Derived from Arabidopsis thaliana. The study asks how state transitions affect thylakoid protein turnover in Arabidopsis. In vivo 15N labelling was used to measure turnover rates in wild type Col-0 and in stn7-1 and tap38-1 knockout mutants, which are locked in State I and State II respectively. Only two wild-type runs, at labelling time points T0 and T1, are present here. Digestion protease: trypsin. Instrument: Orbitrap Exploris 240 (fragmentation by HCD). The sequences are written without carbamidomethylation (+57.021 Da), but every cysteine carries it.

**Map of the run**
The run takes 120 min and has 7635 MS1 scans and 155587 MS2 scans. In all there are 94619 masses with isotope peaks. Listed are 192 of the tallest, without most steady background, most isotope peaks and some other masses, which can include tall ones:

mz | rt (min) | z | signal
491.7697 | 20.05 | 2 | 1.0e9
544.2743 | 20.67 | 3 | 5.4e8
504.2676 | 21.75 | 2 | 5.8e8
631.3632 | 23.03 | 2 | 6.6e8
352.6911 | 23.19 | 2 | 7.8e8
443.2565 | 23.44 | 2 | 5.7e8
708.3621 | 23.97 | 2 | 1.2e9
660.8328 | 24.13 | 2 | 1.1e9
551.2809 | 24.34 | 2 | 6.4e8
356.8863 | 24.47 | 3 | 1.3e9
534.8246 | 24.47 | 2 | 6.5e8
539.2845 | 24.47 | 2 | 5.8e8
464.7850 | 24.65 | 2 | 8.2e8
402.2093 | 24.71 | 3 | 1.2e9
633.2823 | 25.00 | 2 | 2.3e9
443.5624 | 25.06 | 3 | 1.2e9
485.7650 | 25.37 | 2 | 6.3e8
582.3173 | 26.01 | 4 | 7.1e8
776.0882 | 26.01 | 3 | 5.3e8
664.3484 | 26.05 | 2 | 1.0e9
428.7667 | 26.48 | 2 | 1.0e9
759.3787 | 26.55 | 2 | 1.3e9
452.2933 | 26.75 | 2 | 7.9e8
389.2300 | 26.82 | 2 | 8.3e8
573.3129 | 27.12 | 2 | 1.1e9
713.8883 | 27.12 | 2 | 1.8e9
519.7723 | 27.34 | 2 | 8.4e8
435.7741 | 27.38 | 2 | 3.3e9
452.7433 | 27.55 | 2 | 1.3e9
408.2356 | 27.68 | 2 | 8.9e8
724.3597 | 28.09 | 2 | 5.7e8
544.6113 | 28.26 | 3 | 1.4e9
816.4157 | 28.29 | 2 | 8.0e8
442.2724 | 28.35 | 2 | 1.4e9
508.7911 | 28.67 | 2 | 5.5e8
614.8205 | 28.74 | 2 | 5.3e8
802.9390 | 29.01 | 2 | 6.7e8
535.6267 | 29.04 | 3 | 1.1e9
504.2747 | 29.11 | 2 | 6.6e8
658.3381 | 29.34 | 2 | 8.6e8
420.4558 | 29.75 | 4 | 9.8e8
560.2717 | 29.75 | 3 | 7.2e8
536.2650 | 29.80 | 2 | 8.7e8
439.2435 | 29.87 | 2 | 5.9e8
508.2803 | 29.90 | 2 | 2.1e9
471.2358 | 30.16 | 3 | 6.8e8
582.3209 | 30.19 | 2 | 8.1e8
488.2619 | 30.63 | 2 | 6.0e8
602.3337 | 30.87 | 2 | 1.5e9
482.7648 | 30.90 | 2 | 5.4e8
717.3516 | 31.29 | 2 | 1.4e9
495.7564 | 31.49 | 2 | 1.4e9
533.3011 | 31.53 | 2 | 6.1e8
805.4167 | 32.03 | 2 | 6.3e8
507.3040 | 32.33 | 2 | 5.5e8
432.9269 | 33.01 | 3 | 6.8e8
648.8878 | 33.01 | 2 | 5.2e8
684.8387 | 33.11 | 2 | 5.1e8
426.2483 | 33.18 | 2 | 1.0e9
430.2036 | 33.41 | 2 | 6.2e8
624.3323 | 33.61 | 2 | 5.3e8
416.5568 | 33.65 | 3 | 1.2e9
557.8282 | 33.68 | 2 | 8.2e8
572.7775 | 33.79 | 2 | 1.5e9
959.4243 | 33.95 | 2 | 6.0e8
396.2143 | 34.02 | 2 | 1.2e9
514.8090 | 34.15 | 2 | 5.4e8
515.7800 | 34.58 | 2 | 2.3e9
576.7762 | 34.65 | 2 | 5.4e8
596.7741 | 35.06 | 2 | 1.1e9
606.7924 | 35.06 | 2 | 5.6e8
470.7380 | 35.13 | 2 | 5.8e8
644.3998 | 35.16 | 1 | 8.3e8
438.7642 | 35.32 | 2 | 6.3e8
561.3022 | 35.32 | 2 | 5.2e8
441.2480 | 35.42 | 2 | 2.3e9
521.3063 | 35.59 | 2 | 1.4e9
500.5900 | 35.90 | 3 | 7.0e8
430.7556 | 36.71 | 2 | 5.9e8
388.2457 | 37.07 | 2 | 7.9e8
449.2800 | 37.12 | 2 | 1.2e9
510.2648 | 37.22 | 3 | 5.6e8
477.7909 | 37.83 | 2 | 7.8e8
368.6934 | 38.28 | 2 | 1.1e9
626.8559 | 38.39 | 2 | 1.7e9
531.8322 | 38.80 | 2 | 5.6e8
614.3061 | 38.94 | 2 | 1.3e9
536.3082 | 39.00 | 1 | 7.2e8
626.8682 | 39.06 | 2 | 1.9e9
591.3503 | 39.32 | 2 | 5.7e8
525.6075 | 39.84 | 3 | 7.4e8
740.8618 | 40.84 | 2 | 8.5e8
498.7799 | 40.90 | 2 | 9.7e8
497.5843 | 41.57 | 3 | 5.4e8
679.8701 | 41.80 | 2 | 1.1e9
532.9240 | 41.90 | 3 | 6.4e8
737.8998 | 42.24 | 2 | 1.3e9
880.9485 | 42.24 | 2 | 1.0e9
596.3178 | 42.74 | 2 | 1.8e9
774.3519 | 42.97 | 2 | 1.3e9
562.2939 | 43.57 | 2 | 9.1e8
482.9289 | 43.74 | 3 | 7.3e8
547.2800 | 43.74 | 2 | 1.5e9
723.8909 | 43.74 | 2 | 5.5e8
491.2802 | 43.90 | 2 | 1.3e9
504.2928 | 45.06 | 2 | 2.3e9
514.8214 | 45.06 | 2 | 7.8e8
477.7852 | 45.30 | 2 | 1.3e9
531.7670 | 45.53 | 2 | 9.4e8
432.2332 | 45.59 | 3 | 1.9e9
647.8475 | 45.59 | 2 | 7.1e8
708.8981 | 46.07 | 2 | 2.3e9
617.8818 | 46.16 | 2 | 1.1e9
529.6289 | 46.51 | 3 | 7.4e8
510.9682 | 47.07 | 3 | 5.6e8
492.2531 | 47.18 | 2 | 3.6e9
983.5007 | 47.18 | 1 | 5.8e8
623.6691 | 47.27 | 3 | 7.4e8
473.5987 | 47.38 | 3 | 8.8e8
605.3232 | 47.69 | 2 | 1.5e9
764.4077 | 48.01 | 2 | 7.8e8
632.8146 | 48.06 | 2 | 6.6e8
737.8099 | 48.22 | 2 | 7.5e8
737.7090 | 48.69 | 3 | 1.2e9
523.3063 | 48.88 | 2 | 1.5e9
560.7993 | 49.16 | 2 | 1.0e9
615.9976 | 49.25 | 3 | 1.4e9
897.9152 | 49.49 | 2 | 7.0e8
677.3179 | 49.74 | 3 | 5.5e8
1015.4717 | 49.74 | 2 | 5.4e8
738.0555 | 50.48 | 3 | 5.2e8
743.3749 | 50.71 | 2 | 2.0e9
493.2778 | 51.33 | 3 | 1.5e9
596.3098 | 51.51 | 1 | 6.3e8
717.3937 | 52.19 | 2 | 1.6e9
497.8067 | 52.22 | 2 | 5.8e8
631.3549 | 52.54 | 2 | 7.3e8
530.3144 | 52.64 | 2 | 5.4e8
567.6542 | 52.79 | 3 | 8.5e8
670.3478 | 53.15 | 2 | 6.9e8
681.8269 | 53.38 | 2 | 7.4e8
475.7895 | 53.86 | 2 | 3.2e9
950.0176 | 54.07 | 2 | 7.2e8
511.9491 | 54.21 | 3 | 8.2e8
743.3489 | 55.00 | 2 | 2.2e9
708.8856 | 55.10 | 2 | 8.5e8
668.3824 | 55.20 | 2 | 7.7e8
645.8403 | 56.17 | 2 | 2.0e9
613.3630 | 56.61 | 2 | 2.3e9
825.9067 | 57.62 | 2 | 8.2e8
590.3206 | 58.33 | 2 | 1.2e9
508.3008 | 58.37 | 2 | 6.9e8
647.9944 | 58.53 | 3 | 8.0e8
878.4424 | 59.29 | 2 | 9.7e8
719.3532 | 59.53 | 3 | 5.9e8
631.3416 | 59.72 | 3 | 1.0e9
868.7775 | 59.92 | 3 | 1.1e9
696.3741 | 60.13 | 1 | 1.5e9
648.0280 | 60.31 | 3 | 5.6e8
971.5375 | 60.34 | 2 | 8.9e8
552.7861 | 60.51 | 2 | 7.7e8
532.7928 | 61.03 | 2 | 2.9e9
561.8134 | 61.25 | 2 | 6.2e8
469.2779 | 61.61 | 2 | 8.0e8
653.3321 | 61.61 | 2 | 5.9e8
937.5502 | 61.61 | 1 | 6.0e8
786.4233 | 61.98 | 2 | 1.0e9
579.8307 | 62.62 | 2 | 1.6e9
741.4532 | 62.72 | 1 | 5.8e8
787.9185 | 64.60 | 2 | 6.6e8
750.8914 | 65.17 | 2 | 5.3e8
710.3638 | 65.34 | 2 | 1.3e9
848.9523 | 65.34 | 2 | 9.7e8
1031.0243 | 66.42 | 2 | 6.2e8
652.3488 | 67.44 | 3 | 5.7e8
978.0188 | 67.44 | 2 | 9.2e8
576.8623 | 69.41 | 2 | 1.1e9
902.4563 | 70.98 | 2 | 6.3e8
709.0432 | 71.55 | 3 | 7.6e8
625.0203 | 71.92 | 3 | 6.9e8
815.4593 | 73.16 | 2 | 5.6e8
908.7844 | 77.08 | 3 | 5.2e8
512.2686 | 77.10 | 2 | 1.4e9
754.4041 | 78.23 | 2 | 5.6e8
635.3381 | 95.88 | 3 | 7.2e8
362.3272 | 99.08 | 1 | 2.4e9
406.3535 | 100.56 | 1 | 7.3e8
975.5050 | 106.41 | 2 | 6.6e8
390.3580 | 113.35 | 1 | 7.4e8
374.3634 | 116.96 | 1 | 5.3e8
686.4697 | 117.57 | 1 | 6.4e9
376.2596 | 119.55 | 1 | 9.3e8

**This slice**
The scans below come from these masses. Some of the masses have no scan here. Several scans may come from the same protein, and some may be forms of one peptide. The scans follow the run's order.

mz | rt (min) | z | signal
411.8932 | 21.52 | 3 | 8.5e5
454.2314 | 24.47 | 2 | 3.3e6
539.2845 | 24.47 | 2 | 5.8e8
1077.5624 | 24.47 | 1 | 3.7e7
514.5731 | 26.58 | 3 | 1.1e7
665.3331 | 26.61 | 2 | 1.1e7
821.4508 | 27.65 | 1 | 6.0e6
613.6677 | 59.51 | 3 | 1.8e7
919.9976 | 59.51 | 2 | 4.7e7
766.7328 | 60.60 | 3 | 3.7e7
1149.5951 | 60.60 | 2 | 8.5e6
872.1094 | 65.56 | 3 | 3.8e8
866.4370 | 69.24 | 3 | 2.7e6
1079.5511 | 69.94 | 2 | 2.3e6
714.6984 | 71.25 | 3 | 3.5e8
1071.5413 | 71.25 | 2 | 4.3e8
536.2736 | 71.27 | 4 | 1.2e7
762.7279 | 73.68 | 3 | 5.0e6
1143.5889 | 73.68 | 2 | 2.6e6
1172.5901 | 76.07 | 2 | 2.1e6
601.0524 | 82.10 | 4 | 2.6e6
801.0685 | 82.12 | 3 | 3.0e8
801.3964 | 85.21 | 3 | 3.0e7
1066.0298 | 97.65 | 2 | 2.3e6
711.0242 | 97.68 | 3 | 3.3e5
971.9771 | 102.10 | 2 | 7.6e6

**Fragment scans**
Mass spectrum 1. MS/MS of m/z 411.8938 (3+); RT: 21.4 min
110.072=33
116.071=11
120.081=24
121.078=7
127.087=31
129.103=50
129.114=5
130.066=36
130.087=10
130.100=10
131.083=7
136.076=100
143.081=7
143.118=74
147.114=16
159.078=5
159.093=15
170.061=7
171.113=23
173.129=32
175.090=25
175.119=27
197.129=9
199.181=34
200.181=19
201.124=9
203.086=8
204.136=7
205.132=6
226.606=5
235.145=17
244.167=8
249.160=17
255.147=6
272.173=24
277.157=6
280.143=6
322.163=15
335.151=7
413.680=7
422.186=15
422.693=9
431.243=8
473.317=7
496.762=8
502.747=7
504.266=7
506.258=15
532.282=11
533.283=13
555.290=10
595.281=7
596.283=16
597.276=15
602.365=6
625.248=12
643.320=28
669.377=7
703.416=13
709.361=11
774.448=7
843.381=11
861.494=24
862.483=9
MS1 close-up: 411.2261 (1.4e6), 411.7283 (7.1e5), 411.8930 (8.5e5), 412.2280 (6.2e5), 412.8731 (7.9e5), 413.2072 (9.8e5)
Putative IDs:
- AVAMSATEGLKR, high
From: ATP synthase subunit beta, chloroplastic (atpB, P19366)
Ions assigned: 143.12 a2, 175.12 y1, 861.49 y8, 171.11 b2, 703.42 y6, 532.28 y10++, 496.76 y9++, 431.24 y8++, 473.32 y4, 774.45 y7, 602.37 y5, 129.11 imm R

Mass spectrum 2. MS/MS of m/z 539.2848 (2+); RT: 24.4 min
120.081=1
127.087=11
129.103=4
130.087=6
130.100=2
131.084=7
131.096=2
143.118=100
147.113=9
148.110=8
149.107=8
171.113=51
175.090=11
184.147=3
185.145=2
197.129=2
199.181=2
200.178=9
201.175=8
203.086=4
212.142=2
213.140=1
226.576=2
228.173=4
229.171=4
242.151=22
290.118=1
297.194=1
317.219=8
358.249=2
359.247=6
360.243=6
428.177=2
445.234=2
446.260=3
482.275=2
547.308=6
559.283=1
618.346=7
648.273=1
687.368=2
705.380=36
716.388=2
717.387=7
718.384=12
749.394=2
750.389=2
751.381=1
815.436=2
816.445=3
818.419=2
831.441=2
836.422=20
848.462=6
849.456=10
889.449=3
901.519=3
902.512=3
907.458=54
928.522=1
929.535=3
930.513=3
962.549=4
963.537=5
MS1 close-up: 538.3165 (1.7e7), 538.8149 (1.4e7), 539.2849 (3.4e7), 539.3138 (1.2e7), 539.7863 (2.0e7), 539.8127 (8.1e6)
Compared with scan 1, the neutral mass is about 156.10 Da lighter. Recurring here: that scan's b2. Shifted by that mass: that scan's y4 to 317.22 (y3 here), y5 to 446.26 (y4 here), y6 to 547.31 (y5 here), y7 to 618.35 (y6 here), y8 to 705.38 (y7 here).
Putative IDs:
- AVAMSATEGLK, high
From: ATP synthase subunit beta, chloroplastic (atpB, P19366)
Ions assigned: 143.12 a2, 907.46 y9, 171.11 b2, 705.38 y7, 242.15 b3, 836.42 y8, 175.09 int(AM-CO), 147.11 y1, 317.22 y3, 618.35 y6, 547.31 y5, 130.09 y1-NH3, 129.10 y1-H2O, 203.09 int(AM), 446.26 y4, 889.45 y9-H2O, 687.37 y7-H2O, 290.12 int(AMS)

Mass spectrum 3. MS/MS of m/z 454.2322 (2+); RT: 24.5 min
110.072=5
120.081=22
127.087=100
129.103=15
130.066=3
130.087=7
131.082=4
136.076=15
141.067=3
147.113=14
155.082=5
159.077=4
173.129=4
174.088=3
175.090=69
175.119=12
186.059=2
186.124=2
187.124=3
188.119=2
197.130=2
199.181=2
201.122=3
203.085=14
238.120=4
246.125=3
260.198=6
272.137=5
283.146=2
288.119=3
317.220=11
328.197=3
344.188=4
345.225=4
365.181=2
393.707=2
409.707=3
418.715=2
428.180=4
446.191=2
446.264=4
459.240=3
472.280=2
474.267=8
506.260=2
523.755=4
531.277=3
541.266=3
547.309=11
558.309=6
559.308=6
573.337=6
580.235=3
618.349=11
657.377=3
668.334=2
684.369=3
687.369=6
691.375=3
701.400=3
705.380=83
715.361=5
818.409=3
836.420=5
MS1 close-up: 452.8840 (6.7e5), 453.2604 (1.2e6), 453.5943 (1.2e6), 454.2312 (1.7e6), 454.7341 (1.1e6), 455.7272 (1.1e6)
Compared with scan 2, this peptide measures about 170.11 Da lighter. The two peak together, so the shorter may have broken off the longer in the ion source. Recurring here: scan 2's y1, y3, y4, y5, y6, y7 and y8.
Putative IDs:
- AMSATEGLK, high
From: ATP synthase subunit beta, chloroplastic (atpB, P19366)
Ions assigned: 705.38 y7, 175.09 a2, 129.10 y1-H2O, 203.09 b2, 147.11 y1, 317.22 y3, 618.35 y6, 547.31 y5, 130.09 y1-NH3, 687.37 y7-H2O, 260.20 y2, 836.42 y8, 344.19 y7-H2O++, 131.08 int(SA-CO), 446.26 y4, 159.08 int(SA), 818.41 y8-H2O, 141.07 int(SA-H2O), 288.12 int(TEG), 409.71 y8-H2O++, 418.72 y8++

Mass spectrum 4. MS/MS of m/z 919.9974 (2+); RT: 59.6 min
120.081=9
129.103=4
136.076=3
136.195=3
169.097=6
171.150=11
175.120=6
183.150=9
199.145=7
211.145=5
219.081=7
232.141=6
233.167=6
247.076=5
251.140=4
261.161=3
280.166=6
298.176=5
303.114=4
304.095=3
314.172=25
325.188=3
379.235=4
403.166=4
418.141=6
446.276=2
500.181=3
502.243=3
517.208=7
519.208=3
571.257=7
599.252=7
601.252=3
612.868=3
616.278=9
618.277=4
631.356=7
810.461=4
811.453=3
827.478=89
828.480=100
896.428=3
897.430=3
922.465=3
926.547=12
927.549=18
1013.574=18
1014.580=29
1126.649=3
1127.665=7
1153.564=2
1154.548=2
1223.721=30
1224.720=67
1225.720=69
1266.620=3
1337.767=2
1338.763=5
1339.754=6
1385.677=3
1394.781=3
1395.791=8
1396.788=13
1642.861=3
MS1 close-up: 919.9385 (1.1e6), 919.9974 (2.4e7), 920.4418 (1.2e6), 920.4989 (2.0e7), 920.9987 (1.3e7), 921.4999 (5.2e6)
Putative IDs:
- VVDMGNPLSVPVGGATLGR, high
From: ATP synthase subunit beta, chloroplastic (atpB, P19366)
Ions assigned: 827.48 y9, 1223.72 y13, 314.17 b3, 1013.57 y11, 926.55 y10, 171.15 a2, 616.28 b6, 631.36 y7, 199.15 b2, 599.25 b6-NH3, 175.12 y1, 418.14 int(DMGN), 232.14 y2, 280.17 int(PLS-H2O), 298.18 int(PLS), 810.46 y9-NH3, 303.11 int(MGN), 403.17 int(VDMG), 897.43 b9-NH3 isotope, 325.19 int(NPL), 502.24 b5, 896.43 b9-NH3, 1394.78 y15, 446.28 y4, 1337.77 y14

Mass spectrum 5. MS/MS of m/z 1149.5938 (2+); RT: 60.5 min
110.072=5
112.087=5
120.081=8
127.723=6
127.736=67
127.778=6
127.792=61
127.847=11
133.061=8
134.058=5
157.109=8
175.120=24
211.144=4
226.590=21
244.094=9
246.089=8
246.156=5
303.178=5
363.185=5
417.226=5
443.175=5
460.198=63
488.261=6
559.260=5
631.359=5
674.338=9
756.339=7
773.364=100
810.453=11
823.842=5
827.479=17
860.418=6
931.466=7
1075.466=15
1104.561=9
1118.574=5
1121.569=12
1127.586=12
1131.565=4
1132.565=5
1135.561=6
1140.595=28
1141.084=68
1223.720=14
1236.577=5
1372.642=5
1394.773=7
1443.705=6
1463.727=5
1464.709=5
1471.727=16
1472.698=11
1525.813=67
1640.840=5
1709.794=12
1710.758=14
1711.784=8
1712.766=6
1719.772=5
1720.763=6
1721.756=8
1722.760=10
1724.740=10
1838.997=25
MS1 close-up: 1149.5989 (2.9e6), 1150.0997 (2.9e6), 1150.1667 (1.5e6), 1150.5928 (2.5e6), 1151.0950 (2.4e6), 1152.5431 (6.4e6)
Compared with scan 4, the neutral mass is about 459.19 Da heavier. The peaks in common include scan 4's y1, y7, y9, y13 and y15. Moved by the same mass: scan 4's b3 to 773.36 (b7 here), b6 to 1075.47 (b10 here).
Putative IDs:
- RGMDVVDMGNPLSVPVGGATLGR, fairly high
From: ATP synthase subunit beta, chloroplastic (atpB, P19366)
Ions assigned: 773.36 b7, 1141.08 precursor-NH3++, 1525.81 y16, 460.20 b4, 1140.60 precursor-H2O++, 1839.00 y19, 175.12 y1, 827.48 y9, 1471.73 b14, 1075.47 b10, 1223.72 y13, 810.45 y9-NH3, 157.11 y1-H2O, 756.34 b7-NH3, 1394.77 y15, 1443.71 a14, 1640.84 y17, 559.26 b5, 443.18 b4-NH3, 631.36 y7, 112.09 imm R-NH3, 1372.64 b13, 211.14 int(PL)

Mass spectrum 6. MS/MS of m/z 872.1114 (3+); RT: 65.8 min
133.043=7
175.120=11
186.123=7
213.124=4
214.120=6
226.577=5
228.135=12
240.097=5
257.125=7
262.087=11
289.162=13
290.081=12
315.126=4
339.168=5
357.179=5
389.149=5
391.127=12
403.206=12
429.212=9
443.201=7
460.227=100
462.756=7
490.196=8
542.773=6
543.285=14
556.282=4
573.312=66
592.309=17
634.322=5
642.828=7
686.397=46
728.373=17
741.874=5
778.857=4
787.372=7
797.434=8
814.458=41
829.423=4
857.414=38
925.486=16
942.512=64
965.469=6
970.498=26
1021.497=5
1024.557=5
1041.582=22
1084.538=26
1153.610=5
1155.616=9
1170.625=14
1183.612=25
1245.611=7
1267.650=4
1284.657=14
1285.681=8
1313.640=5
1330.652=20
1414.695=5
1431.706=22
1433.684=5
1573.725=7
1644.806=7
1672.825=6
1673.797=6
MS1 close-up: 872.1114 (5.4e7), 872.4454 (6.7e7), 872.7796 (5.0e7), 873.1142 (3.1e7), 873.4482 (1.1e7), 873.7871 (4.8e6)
Putative IDs:
- GRDTLGQEINVTCEVQQLLGNNR, high
From: ATP synthase subunit beta, chloroplastic (atpB, P19366)
Ions assigned: 460.23 y4, 573.31 y5, 942.51 y8, 686.40 y6, 814.46 y7, 857.41 b8, 970.50 b9, 1084.54 b10, 1183.61 b11, 1431.71 y12, 1041.58 y9, 1330.65 y11, 592.31 b11++, 728.37 b7, 925.49 y8-NH3, 543.29 b5, 1284.66 b12, 1170.63 y10, 289.16 y2, 228.14 int(IN), 391.13 int(TCE), 290.08 int(CE), 403.21 y3, 175.12 y1, 262.09 int(TC), 1155.62 a11, 429.21 b8++, 797.43 y7-NH3, 490.20 int(VTCE), 787.37 b14++, 257.13 int(QQ), 1573.73 b14, 443.20 y4-NH3, 133.04 imm C(cam), 642.83 b12++, 186.12 int(NV-CO), 1644.81 y14, 542.77 b10++, 214.12 int(NV), 634.32 b12-NH3++, 389.15 int(CEV), 1024.56 y9-NH3, 1313.64 y11-NH3, 1153.61 y10-NH3, 1021.50 b18++, 357.18 int(EIN), 339.17 int(EIN-H2O), 829.42 a8, 556.28 y5-NH3, 778.86 b14-NH3++

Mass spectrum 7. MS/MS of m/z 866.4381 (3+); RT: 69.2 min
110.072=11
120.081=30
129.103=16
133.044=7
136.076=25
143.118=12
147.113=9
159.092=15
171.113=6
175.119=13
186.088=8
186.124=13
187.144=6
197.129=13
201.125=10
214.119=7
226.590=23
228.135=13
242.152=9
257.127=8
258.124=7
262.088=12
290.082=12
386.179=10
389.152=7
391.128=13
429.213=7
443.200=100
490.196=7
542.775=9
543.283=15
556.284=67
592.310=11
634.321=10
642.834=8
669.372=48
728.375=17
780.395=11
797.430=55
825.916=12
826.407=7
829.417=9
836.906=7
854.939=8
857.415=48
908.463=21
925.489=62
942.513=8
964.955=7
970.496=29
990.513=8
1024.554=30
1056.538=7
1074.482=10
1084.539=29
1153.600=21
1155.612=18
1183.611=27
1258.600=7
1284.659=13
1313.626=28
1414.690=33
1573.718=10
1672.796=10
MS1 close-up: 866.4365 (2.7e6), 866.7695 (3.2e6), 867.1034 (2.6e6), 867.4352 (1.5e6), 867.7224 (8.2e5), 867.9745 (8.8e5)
Putative IDs:
- GRDTLGQEINVTCEVQQLLGNN[Ammonia-loss]R, very low
- GRDTLGQEINVTCEVQQLLGN[Ammonia-loss]NR, very low
Too few site-determining ions to place the modification firmly.
From: ATP synthase subunit beta, chloroplastic (atpB, P19366), if the peptide is right
Ions assigned (first sequence): 443.20 y4, 556.28 y5, 925.49 y8, 797.43 y7, 669.37 y6, 857.42 b8, 1414.69 y12, 1024.55 y9, 970.50 b9, 1084.54 b10, 1313.63 y11, 1183.61 b11, 1153.60 y10, 908.46 y8-NH3, 1155.61 a11, 728.38 b7, 543.28 b5, 175.12 y1, 391.13 int(TCE), 228.14 int(IN), 186.12 int(NV-CO), 1284.66 b12, 262.09 int(TC), 290.08 int(CE), 143.12 int(LG-CO), 592.31 b11++, 780.40 y7-NH3, 634.32 b12-NH3++, 1672.80 b15, 1573.72 b14, 386.18 y3, 201.13 int(VT), 242.15 int(QL), 542.78 b10++, 829.42 a8, 642.83 b12++, 186.09 int(GQ), 257.13 int(QQ), 133.04 imm C(cam), 836.91 b15++, 214.12 int(NV), 389.15 int(CEV), 490.20 int(VTCE), 964.96 b17++, 429.21 b8++, 171.11 int(LG)

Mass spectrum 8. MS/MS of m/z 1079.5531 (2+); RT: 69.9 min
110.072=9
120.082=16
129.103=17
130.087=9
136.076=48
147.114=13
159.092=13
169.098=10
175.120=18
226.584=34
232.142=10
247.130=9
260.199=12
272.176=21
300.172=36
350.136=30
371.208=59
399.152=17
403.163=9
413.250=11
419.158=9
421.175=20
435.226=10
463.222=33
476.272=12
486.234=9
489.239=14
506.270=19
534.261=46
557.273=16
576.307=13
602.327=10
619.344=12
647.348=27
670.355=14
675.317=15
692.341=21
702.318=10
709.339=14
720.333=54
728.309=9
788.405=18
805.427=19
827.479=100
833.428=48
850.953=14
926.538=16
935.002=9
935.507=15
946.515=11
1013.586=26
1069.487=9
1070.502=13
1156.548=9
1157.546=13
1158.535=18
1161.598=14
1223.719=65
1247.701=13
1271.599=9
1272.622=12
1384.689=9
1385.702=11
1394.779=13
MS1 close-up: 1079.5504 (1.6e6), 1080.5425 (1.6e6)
Relative to scan 5, this peptide measures about 140.08 Da lighter. The peaks in common include that scan's y1, y9, y13 and y15.
Putative IDs:
- GMDVVDM[Oxidation]GNPLSVPVGGATLGR, medium
- GM[Oxidation]DVVDMGNPLSVPVGGATLGR, very low
Too few site-determining ions to place the modification firmly.
From: ATP synthase subunit beta, chloroplastic (atpB, P19366)
Ions assigned (first sequence): 827.48 y9, 1223.72 y13, 1013.59 y11, 175.12 y1, 926.54 y10, 1394.78 y15, 232.14 y2, 403.16 b4

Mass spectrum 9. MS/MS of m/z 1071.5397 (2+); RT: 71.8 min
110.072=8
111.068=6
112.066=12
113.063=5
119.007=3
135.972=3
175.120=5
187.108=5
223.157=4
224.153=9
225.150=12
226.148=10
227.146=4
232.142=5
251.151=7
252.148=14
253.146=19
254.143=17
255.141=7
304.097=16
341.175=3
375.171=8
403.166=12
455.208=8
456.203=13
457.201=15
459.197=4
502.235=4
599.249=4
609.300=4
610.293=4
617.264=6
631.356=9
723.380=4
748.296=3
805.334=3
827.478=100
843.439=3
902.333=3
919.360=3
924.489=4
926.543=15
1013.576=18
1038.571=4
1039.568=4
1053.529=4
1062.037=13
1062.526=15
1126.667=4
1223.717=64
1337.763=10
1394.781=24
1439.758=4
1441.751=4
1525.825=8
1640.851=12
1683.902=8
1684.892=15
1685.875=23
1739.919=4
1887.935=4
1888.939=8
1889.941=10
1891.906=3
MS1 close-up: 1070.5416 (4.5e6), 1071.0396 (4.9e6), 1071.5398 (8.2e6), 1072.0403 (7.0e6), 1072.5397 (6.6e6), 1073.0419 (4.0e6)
Compared with scan 5, the neutral mass is about 156.11 Da lighter. Shared peaks include scan 5's y1, y7, y9, y13, y15, y16 and y17. Shifted by that mass: that scan's b4 to 304.10 (b3 here), b7 to 617.26 (b6 here).
Putative IDs:
- GMDVVDMGNPLSVPVGGATLGR, high
From: ATP synthase subunit beta, chloroplastic (atpB, P19366)
Ions assigned: 827.48 y9, 1223.72 y13, 1394.78 y15, 1013.58 y11, 304.10 b3, 926.54 y10, 1640.85 y17, 403.17 b4, 1337.76 y14, 631.36 y7, 375.17 a4, 1525.83 y16, 617.26 b6, 187.11 int(SV), 232.14 y2, 175.12 y1, 1126.67 y12, 502.24 b5, 1739.92 y18, 599.25 b6-H2O, 805.33 b8

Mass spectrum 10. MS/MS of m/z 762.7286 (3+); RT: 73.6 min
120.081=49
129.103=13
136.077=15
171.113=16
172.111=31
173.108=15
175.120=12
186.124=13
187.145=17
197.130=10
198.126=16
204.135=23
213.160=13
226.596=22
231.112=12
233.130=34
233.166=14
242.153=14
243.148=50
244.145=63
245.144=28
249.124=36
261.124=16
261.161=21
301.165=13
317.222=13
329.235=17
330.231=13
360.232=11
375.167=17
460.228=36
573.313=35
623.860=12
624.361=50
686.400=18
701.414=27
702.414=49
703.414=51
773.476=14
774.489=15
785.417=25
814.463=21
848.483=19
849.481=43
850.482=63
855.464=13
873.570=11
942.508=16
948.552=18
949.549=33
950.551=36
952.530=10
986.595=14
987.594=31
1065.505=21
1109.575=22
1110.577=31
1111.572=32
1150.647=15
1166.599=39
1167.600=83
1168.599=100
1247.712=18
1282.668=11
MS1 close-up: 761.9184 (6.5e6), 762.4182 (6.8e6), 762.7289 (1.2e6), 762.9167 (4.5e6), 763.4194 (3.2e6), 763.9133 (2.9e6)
Compared with scan 6, the neutral mass is about 328.15 Da lighter. Recurring here: scan 6's y1, y4, y5, y6, y7 and y8. Moved by the same mass: scan 6's b11 to 855.46 (b8 here).
Putative IDs:
- TLGQEINVTCEVQQLLGNNR, fairly high
From: ATP synthase subunit beta, chloroplastic (atpB, P19366)
Ions assigned: 460.23 y4, 573.31 y5, 814.46 y7, 686.40 y6, 187.15 a2, 942.51 y8, 855.46 b8, 175.12 y1, 197.13 b2-H2O

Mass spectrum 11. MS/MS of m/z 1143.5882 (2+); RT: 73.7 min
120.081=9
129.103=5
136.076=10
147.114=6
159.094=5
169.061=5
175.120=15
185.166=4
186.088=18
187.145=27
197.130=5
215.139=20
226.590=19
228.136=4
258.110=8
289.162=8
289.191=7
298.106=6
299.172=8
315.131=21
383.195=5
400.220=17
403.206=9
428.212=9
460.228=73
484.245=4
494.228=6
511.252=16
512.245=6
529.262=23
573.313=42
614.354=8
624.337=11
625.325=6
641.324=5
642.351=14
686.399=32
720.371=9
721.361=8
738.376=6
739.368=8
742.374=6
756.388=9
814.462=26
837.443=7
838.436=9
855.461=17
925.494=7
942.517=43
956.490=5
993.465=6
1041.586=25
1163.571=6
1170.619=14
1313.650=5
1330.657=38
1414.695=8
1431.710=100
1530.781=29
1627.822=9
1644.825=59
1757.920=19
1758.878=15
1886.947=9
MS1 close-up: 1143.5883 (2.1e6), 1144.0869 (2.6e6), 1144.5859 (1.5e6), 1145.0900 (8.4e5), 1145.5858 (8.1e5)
The same neutral mass as scan 10, in a different charge state and at about the same time. The peaks in common include that scan's b8, y1, y4, y5, y6, y7 and y8.
Putative IDs:
- TLGQEINVTCEVQQLLGNNR, high
From: ATP synthase subunit beta, chloroplastic (atpB, P19366)
Ions assigned: 1431.71 y12, 460.23 y4, 1644.83 y14, 942.52 y8, 573.31 y5, 1330.66 y11, 686.40 y6, 1530.78 y13, 187.15 a2, 814.46 y7, 1041.59 y9, 529.26 b5, 315.13 int(GQE), 215.14 b2, 1757.92 y15, 186.09 int(GQ), 400.22 b4, 855.46 b8, 511.25 b5-H2O, 175.12 y1, 1170.62 y10, 642.35 b6, 624.34 b6-H2O, 1886.95 y16, 838.44 b8-NH3, 756.39 b7, 403.21 y3, 1414.70 y12-NH3, 289.16 y2, 258.11 int(QE), 614.35 a6, 739.37 b7-NH3, 299.17 int(LGQ), 837.44 b8-H2O, 925.49 y8-NH3, 512.25 b5-NH3, 625.33 b6-NH3, 738.38 b7-H2O, 1313.65 y11-NH3, 197.13 b2-H2O, 383.20 b4-NH3, 228.14 int(IN)

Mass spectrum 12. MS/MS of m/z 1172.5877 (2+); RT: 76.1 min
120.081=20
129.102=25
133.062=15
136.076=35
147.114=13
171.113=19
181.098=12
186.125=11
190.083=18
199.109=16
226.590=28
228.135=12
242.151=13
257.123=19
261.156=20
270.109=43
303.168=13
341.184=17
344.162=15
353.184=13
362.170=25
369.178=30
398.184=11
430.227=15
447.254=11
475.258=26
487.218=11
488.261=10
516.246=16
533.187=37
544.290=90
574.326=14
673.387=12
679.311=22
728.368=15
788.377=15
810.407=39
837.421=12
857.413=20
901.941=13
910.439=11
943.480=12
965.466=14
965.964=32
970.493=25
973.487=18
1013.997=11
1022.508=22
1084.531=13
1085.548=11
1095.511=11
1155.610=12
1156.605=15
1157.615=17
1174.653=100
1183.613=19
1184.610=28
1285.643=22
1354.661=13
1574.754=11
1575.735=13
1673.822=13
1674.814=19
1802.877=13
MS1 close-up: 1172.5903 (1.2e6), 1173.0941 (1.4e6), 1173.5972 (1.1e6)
Relative to scan 6, the neutral mass is about 270.15 Da lighter. The peaks in common include scan 6's b7, b8, b9, b10 and b11. Shifted by that mass: scan 6's y5 to 303.17 (y3 here).
Putative IDs:
- GRDTLGQEINVTCEVQQLLGN, fairly high
From: ATP synthase subunit beta, chloroplastic (atpB, P19366)
Ions assigned: 970.49 b9, 857.41 b8, 1183.61 b11, 190.08 y2, 1157.62 a11 2nd isotope, 1156.61 a11 isotope, 133.06 y1, 728.37 b7, 1084.53 b10, 303.17 y3, 1155.61 a11

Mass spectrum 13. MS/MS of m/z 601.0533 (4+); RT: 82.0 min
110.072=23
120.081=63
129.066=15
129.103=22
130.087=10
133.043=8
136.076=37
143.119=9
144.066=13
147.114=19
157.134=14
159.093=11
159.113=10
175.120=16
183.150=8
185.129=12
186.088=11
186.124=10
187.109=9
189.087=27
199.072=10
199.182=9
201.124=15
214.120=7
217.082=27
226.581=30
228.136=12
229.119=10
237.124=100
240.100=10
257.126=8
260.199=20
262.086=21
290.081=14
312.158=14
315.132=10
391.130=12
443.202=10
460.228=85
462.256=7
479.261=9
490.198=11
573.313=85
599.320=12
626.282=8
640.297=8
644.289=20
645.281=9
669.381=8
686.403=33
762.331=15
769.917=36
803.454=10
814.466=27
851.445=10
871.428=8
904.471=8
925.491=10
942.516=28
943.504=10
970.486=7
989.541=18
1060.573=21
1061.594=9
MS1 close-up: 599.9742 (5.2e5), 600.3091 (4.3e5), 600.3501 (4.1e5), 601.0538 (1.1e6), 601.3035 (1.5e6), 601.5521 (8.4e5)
Against scan 10, this peptide measures about 115.02 Da heavier. Shared peaks include that scan's y1, y4, y5, y6, y7 and y8. Moved by the same mass: that scan's b8 to 970.49 (b9 here).
Putative IDs:
- DTLGQEINVTCEVQQLLGNNR, high
From: ATP synthase subunit beta, chloroplastic (atpB, P19366)
Ions assigned: 460.23 y4, 573.31 y5, 686.40 y6, 942.52 y8, 217.08 b2, 189.09 a2, 814.47 y7, 644.29 b6, 175.12 y1, 312.16 b3-H2O, 391.13 int(TCE), 490.20 int(VTCE), 315.13 int(GQE), 199.07 b2-H2O, 925.49 y8-NH3, 443.20 y4-NH3, 871.43 b8, 133.04 imm C(cam), 626.28 b6-H2O, 669.38 y6-NH3, 970.49 b9
Probably co-isolated: TYDLLHAWDIISDIK (3+), giving 147.11 y1, 260.20 y2, 462.26 y4, 803.45 y7, 989.54 y8, 1060.57 y9

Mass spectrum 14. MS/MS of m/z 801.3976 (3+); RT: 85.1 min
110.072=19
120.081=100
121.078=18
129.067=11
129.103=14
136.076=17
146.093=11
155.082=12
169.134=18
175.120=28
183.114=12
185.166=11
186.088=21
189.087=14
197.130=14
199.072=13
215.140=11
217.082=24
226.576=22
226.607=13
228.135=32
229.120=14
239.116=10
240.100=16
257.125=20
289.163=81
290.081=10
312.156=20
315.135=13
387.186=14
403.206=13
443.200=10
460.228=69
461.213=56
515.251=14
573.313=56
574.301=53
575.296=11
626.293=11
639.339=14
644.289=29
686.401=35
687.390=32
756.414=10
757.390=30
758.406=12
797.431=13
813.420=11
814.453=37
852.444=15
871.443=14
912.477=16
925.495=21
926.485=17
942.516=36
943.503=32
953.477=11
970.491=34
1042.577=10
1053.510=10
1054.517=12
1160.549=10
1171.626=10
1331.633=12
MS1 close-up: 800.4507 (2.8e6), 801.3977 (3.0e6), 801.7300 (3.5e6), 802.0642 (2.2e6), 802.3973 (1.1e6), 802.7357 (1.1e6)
Relative to scan 13, this peptide measures about 0.99 Da heavier. Shared peaks include scan 13's b2, b6, b9, y1, y4, y5, y6 and y7. Shifted by that mass: that scan's y8 to 943.50.
Putative IDs:
- DTLGQEINVTCEVQ[Deamidated]QLLGNNR, medium
- DTLGQEINVTCEVQQLLGNNR with an M+1 precursor, very low
The extra dalton could be deamidation or an isotope peak.
From: ATP synthase subunit beta, chloroplastic (atpB, P19366)
Ions assigned (first sequence): 289.16 y2, 460.23 y4, 573.31 y5, 814.45 y7, 686.40 y6, 970.49 b9, 228.14 int(IN), 943.50 y8, 757.39 y13-H2O++, 644.29 b6, 175.12 y1, 217.08 b2, 186.09 int(GQ), 312.16 b3-H2O, 926.49 y8-NH3, 871.44 y15-NH3++, 229.12 int(EV), 197.13 int(TL-H2O), 387.19 b4, 515.25 b5, 189.09 a2, 797.43 y7-NH3, 199.07 b2-H2O, 403.21 y3, 1331.63 y11, 1054.52 b10-NH3, 215.14 int(TL), 290.08 int(CE), 443.20 y4-NH3, 1171.63 y10, 1042.58 y9, 1053.51 b10-H2O

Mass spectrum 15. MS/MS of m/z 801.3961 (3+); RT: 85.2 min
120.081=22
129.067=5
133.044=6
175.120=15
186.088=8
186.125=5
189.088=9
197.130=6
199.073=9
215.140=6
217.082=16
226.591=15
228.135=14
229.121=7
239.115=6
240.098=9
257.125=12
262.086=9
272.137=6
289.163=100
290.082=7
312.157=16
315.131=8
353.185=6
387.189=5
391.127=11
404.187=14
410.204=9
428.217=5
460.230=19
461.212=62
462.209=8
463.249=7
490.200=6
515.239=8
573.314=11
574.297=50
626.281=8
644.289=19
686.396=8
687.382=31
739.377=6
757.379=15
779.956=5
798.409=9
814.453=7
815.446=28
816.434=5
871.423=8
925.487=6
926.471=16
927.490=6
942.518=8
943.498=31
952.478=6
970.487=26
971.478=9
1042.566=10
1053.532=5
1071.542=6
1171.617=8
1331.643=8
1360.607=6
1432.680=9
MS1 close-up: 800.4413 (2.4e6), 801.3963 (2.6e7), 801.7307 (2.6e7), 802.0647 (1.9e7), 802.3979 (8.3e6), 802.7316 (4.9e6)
Relative to scan 13, the neutral mass is about 0.98 Da heavier. Recurring here: that scan's b2, b6, b8, b9 and y1. Moved by the same mass: scan 13's y4 to 461.21, y5 to 574.30, y6 to 687.38, y7 to 815.45, y8 to 943.50.
Putative IDs:
- DTLGQEINVTCEVQQLLGN[Deamidated]NR, high
From: ATP synthase subunit beta, chloroplastic (atpB, P19366)
Ions assigned: 289.16 y2, 461.21 y4, 574.30 y5, 687.38 y6, 943.50 y8, 815.45 y7, 970.49 b9, 644.29 b6, 312.16 b3-H2O, 926.47 y8-NH3, 217.08 b2, 757.38 b7, 175.12 y1, 404.19 y3, 228.14 int(IN), 257.13 int(QQ), 391.13 int(TCE), 1042.57 y9, 199.07 b2-H2O, 1432.68 y12, 798.41 y7-NH3, 262.09 int(TC), 189.09 a2, 315.13 int(GQE), 871.42 b8, 1171.62 y10, 626.28 b6-H2O, 186.09 int(GQ), 1331.64 y11, 290.08 int(CE), 229.12 int(EV), 215.14 int(TL), 1071.54 b10, 272.14 y2-NH3, 490.20 int(VTCE), 952.48 b9-H2O, 133.04 imm C(cam), 197.13 int(TL-H2O), 1360.61 b12, 428.22 int(LGQE), 1053.53 b10-H2O, 387.19 b4

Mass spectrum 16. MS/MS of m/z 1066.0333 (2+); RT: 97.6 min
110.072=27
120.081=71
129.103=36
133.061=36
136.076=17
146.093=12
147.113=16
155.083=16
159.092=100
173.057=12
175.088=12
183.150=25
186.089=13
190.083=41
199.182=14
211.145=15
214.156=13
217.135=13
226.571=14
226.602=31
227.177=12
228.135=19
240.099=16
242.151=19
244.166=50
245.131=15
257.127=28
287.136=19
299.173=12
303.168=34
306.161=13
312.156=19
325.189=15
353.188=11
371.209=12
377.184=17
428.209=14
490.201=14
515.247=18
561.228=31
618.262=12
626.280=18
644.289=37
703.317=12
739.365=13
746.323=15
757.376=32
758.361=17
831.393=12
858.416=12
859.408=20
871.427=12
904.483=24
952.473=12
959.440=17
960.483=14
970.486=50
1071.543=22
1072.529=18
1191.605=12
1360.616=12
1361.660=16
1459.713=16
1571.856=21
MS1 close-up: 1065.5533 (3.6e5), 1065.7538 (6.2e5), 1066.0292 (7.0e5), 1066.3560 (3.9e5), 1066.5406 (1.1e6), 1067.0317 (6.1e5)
Relative to scan 12, this peptide measures about 213.11 Da lighter. Recurring here: that scan's y1, y2 and y3. Moved by the same mass: that scan's b7 to 515.25 (b5 here), b8 to 644.29 (b6 here), b9 to 757.38 (b7 here), b10 to 871.43 (b8 here), b11 to 970.49 (b9 here).
Putative IDs:
- DTLGQEINVTCEVQQLLGN, high
From: ATP synthase subunit beta, chloroplastic (atpB, P19366)
Ions assigned: 970.49 b9, 190.08 y2, 644.29 b6, 133.06 y1, 303.17 y3, 757.38 b7, 1071.54 b10, 312.16 b3-H2O, 515.25 b5, 626.28 b6-H2O, 490.20 int(VTCE), 739.37 b7-H2O, 173.06 y2-NH3, 871.43 b8, 952.47 b9-H2O, 1360.62 b12, 299.17 int(LGQ)

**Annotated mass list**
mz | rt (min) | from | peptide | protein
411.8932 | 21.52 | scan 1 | AVAMSATEGLKR | atpB
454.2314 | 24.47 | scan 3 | AMSATEGLK | atpB
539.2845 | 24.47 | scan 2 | AVAMSATEGLK | atpB
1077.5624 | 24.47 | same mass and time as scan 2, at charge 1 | AVAMSATEGLK | atpB
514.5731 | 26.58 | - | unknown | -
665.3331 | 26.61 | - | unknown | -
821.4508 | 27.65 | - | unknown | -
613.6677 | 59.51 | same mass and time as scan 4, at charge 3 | VVDMGNPLSVPVGGATLGR | atpB
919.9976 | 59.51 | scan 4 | VVDMGNPLSVPVGGATLGR | atpB
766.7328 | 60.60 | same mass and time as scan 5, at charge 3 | RGMDVVDMGNPLSVPVGGATLGR | atpB
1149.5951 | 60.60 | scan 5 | RGMDVVDMGNPLSVPVGGATLGR | atpB
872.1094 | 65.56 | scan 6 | GRDTLGQEINVTCEVQQLLGNNR | atpB
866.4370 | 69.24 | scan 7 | GRDTLGQEINVTCEVQQLLGNN[Ammonia-loss]R (only a guess) | atpB, if the peptide is right
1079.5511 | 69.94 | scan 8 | GMDVVDM[Oxidation]GNPLSVPVGGATLGR (site uncertain) | atpB
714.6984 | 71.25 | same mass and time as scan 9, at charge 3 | GMDVVDMGNPLSVPVGGATLGR | atpB
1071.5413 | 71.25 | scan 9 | GMDVVDMGNPLSVPVGGATLGR | atpB
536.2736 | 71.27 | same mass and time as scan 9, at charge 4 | GMDVVDMGNPLSVPVGGATLGR | atpB
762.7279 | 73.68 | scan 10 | TLGQEINVTCEVQQLLGNNR | atpB
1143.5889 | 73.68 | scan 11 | TLGQEINVTCEVQQLLGNNR | atpB
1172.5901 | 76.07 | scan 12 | GRDTLGQEINVTCEVQQLLGN | atpB
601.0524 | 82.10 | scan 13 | DTLGQEINVTCEVQQLLGNNR | atpB
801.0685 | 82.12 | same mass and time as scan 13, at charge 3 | DTLGQEINVTCEVQQLLGNNR | atpB
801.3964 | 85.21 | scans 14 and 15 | DTLGQEINVTCEVQQLLGN[Deamidated]NR | atpB
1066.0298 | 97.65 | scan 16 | DTLGQEINVTCEVQQLLGN | atpB
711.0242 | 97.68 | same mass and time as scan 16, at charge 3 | DTLGQEINVTCEVQQLLGN | atpB
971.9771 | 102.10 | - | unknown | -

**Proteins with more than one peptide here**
- Scans 1, 2, 3, 4, 5, 6, 8, 9, 10, 11, 12, 13, 14, 15 and 16: 11 peptides of ATP synthase subunit beta, chloroplastic (atpB, P19366). These scans cover residues 51-73 and 76-109 of its 498 residues. Scan 7 may belong here too.